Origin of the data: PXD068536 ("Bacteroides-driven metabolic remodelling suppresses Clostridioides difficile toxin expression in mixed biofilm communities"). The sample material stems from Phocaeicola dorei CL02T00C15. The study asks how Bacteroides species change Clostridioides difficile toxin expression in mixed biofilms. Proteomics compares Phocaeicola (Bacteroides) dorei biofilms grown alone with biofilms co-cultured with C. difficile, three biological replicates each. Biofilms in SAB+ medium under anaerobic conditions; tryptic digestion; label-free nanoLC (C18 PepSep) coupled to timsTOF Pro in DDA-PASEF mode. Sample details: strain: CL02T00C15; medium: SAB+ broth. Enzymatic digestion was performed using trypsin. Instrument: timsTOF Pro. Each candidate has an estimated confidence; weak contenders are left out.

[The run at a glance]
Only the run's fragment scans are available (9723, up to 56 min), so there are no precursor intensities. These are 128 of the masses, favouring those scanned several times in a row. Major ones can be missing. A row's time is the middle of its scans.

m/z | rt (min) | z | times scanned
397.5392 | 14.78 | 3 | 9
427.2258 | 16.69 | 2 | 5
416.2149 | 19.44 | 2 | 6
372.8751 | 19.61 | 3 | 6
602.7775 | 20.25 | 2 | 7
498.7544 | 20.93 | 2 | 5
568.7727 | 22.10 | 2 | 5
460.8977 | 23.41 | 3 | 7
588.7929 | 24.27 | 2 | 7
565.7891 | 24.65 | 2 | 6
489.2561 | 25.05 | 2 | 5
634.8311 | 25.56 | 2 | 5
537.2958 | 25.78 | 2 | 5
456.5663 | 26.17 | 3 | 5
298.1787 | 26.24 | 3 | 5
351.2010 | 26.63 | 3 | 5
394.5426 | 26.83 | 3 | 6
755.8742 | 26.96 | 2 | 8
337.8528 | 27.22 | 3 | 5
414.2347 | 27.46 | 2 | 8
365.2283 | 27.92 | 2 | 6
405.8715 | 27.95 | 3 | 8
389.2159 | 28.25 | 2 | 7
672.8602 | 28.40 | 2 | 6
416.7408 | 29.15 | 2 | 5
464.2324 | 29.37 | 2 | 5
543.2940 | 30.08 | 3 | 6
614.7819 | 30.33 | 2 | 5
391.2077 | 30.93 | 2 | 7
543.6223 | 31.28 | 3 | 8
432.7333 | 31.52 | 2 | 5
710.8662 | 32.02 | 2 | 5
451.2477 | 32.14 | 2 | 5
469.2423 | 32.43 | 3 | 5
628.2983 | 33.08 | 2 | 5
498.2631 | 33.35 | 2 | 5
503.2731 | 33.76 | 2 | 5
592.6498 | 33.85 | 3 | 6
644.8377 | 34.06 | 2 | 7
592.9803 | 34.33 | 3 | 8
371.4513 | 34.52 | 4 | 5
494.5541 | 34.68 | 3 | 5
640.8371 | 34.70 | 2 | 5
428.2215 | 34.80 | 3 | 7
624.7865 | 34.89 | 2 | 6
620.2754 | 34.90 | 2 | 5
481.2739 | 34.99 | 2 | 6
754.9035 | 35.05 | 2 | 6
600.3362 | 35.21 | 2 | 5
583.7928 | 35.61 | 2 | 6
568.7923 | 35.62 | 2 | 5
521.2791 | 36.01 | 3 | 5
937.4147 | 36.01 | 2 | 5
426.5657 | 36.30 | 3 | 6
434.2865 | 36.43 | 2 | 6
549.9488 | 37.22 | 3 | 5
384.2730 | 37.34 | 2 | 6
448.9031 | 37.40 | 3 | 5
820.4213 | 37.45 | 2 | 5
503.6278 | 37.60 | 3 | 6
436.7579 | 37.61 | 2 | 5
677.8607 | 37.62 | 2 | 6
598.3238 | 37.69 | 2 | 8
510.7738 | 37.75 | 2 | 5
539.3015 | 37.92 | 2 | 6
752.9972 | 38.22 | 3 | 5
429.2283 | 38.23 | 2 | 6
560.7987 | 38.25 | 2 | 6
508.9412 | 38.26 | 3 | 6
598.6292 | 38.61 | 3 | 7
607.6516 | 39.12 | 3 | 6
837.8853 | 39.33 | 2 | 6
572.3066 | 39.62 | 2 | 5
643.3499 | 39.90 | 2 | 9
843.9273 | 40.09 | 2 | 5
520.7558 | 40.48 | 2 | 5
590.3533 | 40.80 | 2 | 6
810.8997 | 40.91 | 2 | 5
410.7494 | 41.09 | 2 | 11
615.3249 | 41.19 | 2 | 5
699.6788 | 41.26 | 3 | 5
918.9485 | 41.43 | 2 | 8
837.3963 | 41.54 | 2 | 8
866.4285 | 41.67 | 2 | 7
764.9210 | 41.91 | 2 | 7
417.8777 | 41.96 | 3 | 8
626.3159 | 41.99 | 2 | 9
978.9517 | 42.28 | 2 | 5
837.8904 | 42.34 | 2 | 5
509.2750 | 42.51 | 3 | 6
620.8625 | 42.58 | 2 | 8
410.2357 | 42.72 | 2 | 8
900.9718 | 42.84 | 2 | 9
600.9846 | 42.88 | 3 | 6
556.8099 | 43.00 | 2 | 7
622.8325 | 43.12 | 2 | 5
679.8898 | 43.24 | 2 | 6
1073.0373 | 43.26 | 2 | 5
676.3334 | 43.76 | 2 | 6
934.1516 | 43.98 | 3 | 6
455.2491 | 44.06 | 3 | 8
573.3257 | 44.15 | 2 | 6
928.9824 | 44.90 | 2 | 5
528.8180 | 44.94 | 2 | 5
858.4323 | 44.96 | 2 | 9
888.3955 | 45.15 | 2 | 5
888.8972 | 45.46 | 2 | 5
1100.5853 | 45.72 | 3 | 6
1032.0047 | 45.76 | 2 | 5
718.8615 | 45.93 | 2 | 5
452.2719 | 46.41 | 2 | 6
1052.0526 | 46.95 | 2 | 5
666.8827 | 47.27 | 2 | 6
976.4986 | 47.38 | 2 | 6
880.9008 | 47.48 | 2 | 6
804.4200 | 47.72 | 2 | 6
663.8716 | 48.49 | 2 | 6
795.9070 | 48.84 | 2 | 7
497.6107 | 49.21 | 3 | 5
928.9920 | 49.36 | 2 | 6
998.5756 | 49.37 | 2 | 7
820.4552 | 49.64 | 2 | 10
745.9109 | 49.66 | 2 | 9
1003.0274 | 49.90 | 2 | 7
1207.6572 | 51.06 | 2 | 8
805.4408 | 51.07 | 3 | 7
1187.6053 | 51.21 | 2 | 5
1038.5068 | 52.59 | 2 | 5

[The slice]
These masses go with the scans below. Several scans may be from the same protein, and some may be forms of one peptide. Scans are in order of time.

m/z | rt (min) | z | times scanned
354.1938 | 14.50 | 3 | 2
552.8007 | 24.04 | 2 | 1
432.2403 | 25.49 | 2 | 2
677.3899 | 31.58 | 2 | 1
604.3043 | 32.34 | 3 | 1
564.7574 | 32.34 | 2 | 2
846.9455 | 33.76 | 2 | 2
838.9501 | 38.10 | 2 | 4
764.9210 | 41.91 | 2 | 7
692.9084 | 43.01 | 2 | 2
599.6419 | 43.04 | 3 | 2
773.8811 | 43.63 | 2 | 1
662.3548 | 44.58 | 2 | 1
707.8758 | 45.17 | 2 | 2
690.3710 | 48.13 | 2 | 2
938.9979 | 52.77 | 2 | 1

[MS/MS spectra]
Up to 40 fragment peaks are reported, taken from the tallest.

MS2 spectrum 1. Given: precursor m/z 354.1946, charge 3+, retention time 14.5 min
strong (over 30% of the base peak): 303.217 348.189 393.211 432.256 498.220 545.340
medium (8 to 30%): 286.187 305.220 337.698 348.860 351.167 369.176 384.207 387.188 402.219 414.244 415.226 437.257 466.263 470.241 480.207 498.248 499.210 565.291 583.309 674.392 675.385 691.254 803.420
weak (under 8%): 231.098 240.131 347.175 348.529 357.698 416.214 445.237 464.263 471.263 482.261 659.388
Potential peptides:
- KEEELEKR [weak, 50%]
- EKEELEKR [weak, 50%]
Two adjacent residues could be the other way round.
From: Uncharacterized protein (QNN11_11630, A0AA95HVK4), if the peptide is right
Fragment annotation for the leading candidate:
432.256  y3
498.220  b4-H2O
303.217  y2
545.340  y4
348.189  precursor-H2O 3+
393.211  y6-H2O 2+
803.420  y6
369.176  b3-H2O
414.244  y3-H2O
402.219  y6 2+
337.698  y5 2+
499.210  b4-NH3
415.226  y3-NH3
286.187  y2-NH3
387.188  b3
674.392  y5
240.131  b2-H2O

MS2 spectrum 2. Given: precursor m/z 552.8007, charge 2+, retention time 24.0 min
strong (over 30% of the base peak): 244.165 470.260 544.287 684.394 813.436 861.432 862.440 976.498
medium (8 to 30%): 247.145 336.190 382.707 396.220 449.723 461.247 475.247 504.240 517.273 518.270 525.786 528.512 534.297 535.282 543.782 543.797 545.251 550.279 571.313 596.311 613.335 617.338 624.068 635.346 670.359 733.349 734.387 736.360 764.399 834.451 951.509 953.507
Potential peptides:
- KYEITPEPK [very strong, 99%]
From: beta-N-acetylhexosaminidase (F2Y61_03740, A0A5M5ZZX5)
Fragment annotation:
813.436  y7
544.287  precursor-NH3 2+
976.498  y8
470.260  y4
862.440  b7 isotope
861.432  b7
244.165  y2
684.394  y6
635.346  b5
534.297  b4
571.313  y5
543.797  precursor-H2O 2+
517.273  b4-NH3
617.338  b5-H2O

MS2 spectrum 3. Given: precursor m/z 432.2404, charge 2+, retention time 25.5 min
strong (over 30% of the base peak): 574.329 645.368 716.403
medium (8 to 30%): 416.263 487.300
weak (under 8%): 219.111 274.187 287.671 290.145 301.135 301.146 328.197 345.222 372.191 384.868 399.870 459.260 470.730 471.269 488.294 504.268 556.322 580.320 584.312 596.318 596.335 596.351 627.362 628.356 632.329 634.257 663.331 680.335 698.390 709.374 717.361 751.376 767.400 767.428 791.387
Potential peptides:
- FAASAAAVR [very strong, 99%]
From: Malate dehydrogenase (mdh, A0A076IW52)
Fragment annotation:
645.368  y7
574.329  y6
716.403  y8
487.300  y5
416.263  y4
627.362  y7-H2O
219.111  b2
345.222  y3
290.145  b3
556.322  y6-H2O
328.197  y3-NH3
698.390  y8-H2O
287.671  y6 2+
274.187  y2

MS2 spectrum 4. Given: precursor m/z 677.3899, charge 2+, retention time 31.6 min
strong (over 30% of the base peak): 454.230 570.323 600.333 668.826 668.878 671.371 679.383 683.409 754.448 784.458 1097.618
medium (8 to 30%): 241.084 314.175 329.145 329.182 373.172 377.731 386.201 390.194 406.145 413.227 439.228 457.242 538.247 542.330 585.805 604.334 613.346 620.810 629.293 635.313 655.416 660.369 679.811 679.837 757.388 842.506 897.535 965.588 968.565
Potential peptides:
- KQEALIAPIQDK [very strong, 99%]
From: Membrane protein (CE91St7_08910, A0A076IZC8)
Fragment annotation:
671.371  y6
600.333  y5
754.448  b7
683.409  b6
668.878  precursor-NH3 2+
784.458  y7
454.230  internal-PIQD
570.323  b5
1097.618  y10
457.242  b4
604.334  b11 2+
613.346  y11 2+
386.201  b3
897.535  y8
655.416  a6
377.731  b7 2+
373.172  y3-NH3
542.330  a5
329.145  internal-QEA
968.565  y9
439.228  b4-H2O
390.194  y3

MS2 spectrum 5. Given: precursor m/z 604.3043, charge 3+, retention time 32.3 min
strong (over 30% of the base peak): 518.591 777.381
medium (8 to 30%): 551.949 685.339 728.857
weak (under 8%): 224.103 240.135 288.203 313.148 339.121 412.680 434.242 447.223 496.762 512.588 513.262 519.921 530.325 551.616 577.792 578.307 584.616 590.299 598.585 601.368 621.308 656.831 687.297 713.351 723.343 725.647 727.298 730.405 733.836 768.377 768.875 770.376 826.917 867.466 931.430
Potential peptides:
- ASVPSGASTGEHEALELR [very strong, 99%]
From: Enolase (eno, A0A5C6KHF9)
Fragment annotation:
777.381  y15 2+
518.591  y15 3+
728.857  y14 2+
685.339  y13 2+
551.949  y16 3+ isotope
768.875  y15-NH3 2+
867.466  y7
730.405  y6
551.616  y16 3+
621.308  y11 2+
826.917  y16 2+
240.135  b3-H2O
601.368  y5
768.377  y15-H2O 2+
288.203  y2
656.831  y12 2+
313.148  internal-PSGA
530.325  y4
434.242  y7 2+
577.792  y10 2+

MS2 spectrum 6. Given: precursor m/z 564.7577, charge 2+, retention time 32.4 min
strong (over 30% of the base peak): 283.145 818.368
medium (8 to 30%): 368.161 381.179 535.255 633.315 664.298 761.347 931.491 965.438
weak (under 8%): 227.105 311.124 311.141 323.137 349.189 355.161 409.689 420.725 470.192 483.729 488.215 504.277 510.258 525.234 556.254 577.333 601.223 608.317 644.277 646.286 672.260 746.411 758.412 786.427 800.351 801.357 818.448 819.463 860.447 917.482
Potential peptides:
- YFGPEGEMAK [very strong, 99%]
From: Membrane protein (CE91St7_08910, A0A076IZC8)
Fragment annotation:
818.368  y8
283.145  a2
761.347  y7
965.438  y9
664.298  y6
535.255  y5
381.179  y7 2+
368.161  b3
311.141  b2
349.189  y3
646.286  y6-H2O
409.689  y8 2+

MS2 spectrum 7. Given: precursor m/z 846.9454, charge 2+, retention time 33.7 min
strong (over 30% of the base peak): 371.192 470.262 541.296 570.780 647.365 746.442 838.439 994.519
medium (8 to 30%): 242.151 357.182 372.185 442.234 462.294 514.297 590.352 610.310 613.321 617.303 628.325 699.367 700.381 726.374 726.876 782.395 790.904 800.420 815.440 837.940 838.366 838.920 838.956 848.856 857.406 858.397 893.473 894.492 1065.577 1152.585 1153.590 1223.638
Potential peptides:
- LQEVASATM[Oxidation]VGGATLTK [very strong, 99%]
From: Malate dehydrogenase (mdh, A0A076IW52)
Fragment annotation:
371.192  b3
470.262  b4
541.296  b5
647.365  y7
838.439  precursor-NH3 2+
746.442  y8
994.519  y10
242.151  b2
726.876  y15 2+ isotope
699.367  b7
726.374  y15 2+
628.325  b6
837.940  precursor-H2O 2+
893.473  y9
1065.577  y11
462.294  y4
590.352  y6
1223.638  y13
1152.585  y12
610.310  b6-H2O
800.420  b8
782.395  b8-H2O

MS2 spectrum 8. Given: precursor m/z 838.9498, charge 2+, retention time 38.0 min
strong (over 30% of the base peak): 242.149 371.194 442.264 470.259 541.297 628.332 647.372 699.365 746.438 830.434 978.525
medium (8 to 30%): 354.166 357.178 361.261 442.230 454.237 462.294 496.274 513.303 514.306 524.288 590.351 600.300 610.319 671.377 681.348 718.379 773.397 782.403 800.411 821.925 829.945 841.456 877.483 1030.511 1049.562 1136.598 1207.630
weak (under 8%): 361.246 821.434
Compared with scan 7, the neutral mass is about 15.99 Da lighter. The peaks in common include scan 7's b5, b6, b7, b8, y4, y6, y7 and y8. Moved by the same mass: that scan's y9 to 877.483, y10 to 978.525, y11 to 1049.562, y12 to 1136.598, y13 to 1207.630.
Potential peptides:
- LQEVASATMVGGATLTK [very strong, 99%]
From: Malate dehydrogenase (mdh, A0A076IW52)
Fragment annotation:
371.194  b3
647.372  y7
470.259  b4
746.438  y8
978.525  y10
541.297  b5
242.149  b2
830.434  precursor-NH3 2+
699.365  b7
628.332  b6
442.264  a4
829.945  precursor-H2O 2+
357.178  internal-QEV
1136.598  y12
590.351  y6
1049.562  y11
1207.630  y13
462.294  y4
782.403  y16 2+
681.348  b7-H2O
718.379  y15 2+
800.411  b8
513.303  a5
1030.511  b10
773.397  y16-H2O 2+
877.483  y9
610.319  b6-H2O
354.166  b3-NH3
361.246  y3

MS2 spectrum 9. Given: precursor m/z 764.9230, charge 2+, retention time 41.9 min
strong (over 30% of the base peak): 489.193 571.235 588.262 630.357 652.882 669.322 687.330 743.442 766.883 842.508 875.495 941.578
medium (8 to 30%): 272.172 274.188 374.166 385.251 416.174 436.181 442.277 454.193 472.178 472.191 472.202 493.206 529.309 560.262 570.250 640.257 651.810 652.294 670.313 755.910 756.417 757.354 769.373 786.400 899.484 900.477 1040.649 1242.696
Potential peptides:
- TANSDVVVITSGIPR [very strong, 99%]
From: Malate dehydrogenase (mdh, A0A076IW52)
Fragment annotation:
630.357  y6
842.508  y8
743.442  y7
941.578  y9
489.193  b5
588.262  b6
687.330  b7
571.235  b6-NH3
669.322  b7-H2O
570.250  b6-H2O
529.309  y5
272.172  y2
756.417  precursor-H2O 2+ isotope
1040.649  y10
442.277  y4
786.400  b8
769.373  b8-NH3
899.484  b9
1242.696  y12
385.251  y3
755.910  precursor-H2O 2+
374.166  b4

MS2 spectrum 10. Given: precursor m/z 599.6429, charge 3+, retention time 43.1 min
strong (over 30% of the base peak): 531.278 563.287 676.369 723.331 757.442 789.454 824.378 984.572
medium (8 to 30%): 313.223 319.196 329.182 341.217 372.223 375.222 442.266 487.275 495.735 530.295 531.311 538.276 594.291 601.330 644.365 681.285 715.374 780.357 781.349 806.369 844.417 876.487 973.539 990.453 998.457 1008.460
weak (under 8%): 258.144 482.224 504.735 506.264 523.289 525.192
Potential peptides:
- VVEHEETPSILGMVEK [very strong, 99%]
From: Large ribosomal subunit protein uL30 (rpmD, A0A076J0B2)
Fragment annotation:
563.287  y5
676.369  y6
824.378  b7
723.331  b6
789.454  y7
487.275  y9 2+
990.453  b9-H2O
876.487  y8
1008.460  b9
806.369  b7-H2O
594.291  b5
973.539  y9
495.735  b9-H2O 2+
375.222  y3
504.735  b9 2+
506.264  y4
525.192  internal-EHEE
258.144  y2-H2O
Probable co-eluting peptide: TIGGIIIPDTAK (2+), giving y3 319.196, b4 329.182, b5 442.266, y5 531.278, y6 644.365, y7 757.442, y10 984.572

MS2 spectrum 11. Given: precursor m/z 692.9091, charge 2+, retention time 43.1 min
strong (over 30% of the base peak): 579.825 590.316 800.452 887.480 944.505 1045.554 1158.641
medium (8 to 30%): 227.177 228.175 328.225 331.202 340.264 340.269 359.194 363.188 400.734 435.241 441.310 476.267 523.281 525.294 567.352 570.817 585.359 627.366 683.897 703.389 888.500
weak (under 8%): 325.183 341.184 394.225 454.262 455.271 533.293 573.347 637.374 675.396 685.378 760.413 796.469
Potential peptides: unassigned

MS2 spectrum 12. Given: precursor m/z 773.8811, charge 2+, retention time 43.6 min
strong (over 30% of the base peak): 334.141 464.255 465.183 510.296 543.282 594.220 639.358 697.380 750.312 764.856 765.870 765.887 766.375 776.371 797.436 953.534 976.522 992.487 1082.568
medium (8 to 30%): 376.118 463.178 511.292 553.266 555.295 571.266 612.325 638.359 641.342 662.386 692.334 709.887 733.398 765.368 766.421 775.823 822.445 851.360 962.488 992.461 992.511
Potential peptides:
- FADMEGVTSVYISK [strong, 90%]
From: DUF4252 domain-containing protein (CE91St7_07630, A0A076IUE9)
Fragment annotation:
797.436  y7
953.534  y9
334.141  b3
594.220  b5
766.375  precursor-NH3 2+ 2nd isotope
510.296  y4
764.856  precursor-H2O 2+
765.870  precursor-NH3 2+ isotope
1082.568  y10
750.312  b7
465.183  b4
851.360  b8
765.368  precursor-NH3 2+
376.118  internal-DME

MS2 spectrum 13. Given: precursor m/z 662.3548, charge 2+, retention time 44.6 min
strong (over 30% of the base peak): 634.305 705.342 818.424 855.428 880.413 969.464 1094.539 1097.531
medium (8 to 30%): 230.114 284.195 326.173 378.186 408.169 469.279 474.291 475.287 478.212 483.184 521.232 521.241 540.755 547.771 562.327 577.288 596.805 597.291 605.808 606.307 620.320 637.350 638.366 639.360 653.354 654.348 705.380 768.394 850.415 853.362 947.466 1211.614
Potential peptides:
- ILGANSMYDIVK [very strong, 99%]
From: Serine protease (E1J06_08640, A0AAX2R3D8)
Fragment annotation:
1097.531  y10
969.464  y8
855.428  y7
768.394  y6
606.307  y11 2+ isotope
596.805  y11-H2O 2+
605.808  y11 2+
284.195  b3
637.350  y5
597.291  y11-NH3 2+
469.279  b5
474.291  y4
620.320  y5-NH3
850.415  b8
540.755  y10-NH3 2+
653.354  precursor-H2O 2+

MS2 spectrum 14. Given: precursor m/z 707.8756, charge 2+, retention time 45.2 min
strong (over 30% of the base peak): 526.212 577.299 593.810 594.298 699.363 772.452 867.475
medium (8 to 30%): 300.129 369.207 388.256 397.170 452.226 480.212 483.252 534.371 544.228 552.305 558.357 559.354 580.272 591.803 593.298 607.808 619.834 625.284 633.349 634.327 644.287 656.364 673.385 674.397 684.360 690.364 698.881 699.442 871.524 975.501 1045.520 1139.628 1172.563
Potential peptides:
- ELGDEVVDGLIQK [strong, 90%]
From: Serine protease (E1J06_08640, A0AAX2R3D8)
Fragment annotation:
772.452  y7
526.212  b5-H2O
699.363  precursor-NH3 2+
871.524  y8
388.256  y3
625.284  b6-H2O
397.170  b4-H2O
673.385  y6
544.228  b5
656.364  y6-NH3
558.357  y5
698.881  precursor-H2O 2+

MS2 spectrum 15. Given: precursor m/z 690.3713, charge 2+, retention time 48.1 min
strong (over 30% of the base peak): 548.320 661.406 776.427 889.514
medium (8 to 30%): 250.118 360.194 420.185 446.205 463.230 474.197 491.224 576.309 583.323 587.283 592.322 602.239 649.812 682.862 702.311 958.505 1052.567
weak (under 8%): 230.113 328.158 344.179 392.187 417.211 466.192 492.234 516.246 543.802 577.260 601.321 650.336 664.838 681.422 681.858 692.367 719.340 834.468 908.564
Potential peptides:
- AAANYLDIPLYR [strong, 90%]
From: Enolase (eno, A0A5C6KHF9)
Fragment annotation:
548.320  y4
776.427  y6
889.514  y7
661.406  y5
463.230  a5
491.224  b5
1052.567  y8
474.197  b5-NH3
420.185  internal-AANY
587.283  b6-NH3
702.311  b7-NH3
681.858  precursor-NH3 2+
719.340  b7
328.158  b4

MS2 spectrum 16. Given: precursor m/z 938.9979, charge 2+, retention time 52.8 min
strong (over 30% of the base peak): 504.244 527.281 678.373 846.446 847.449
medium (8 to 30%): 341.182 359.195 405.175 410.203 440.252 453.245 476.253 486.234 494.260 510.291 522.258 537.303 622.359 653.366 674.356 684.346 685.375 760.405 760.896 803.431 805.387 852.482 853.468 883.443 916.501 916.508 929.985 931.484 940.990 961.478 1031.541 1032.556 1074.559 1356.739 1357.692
Potential peptides:
- TGVTYPLALDPGADIFAR [strong, 90%]
From: TlpA family protein disulfide reductase (F2Y51_03190, A0A4Q5HTY2)
Fragment annotation:
504.244  b5-H2O
678.373  y13 2+
847.449  y8 isotope
846.446  y8
522.258  b5
961.478  y9
494.260  a5
1074.559  y10
1031.541  b10
359.195  b4
929.985  precursor-H2O 2+
916.508  b9
674.356  y6-H2O
803.431  b8
341.182  b4-H2O
510.291  internal-PLALD

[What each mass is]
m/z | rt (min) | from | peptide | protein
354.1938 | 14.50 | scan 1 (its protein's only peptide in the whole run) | KEEELEKR (only a guess) | Uncharacterized protein (A0AA95HVK4), if the peptide is right (rests on one peptide)
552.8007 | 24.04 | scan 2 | KYEITPEPK | beta-N-acetylhexosaminidase (A0A5M5ZZX5)
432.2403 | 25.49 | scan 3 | FAASAAAVR | mdh
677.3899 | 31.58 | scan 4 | KQEALIAPIQDK | Membrane protein (A0A076IZC8)
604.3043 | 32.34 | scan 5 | ASVPSGASTGEHEALELR | eno
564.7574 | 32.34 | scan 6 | YFGPEGEMAK | Membrane protein (A0A076IZC8)
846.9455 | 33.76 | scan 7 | LQEVASATM[Oxidation]VGGATLTK | mdh
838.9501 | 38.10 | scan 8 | LQEVASATMVGGATLTK | mdh
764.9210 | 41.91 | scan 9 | TANSDVVVITSGIPR | mdh
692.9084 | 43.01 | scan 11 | unknown | -
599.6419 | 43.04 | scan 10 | VVEHEETPSILGMVEK | rpmD
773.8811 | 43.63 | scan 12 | FADMEGVTSVYISK | DUF4252 domain-containing protein (A0A076IUE9)
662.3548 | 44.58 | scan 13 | ILGANSMYDIVK | Serine protease (A0AAX2R3D8)
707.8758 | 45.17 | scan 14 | ELGDEVVDGLIQK | Serine protease (A0AAX2R3D8)
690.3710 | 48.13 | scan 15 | AAANYLDIPLYR | eno
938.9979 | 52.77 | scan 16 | TGVTYPLALDPGADIFAR | TlpA family protein disulfide reductase (A0A4Q5HTY2)

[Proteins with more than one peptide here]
- Scans 3, 7, 8 and 9: 3 peptides of Malate dehydrogenase (mdh, A0A076IW52). These scans cover residues 69-83, 204-220 and 293-301 of its 313 residues.
- Scans 4 and 6: 2 peptides of Membrane protein (CE91St7_08910, A0A076IZC8). These scans cover residues 103-124 of its 171 residues.
- Scans 5 and 15: 2 peptides of Enolase (eno, A0A5C6KHF9). These scans cover residues 34-51 and 120-131 of its 431 residues.
- Scans 13 and 14: 2 peptides of Serine protease (E1J06_08640, A0AAX2R3D8). These scans cover residues 88-99 and 551-563 of its 566 residues.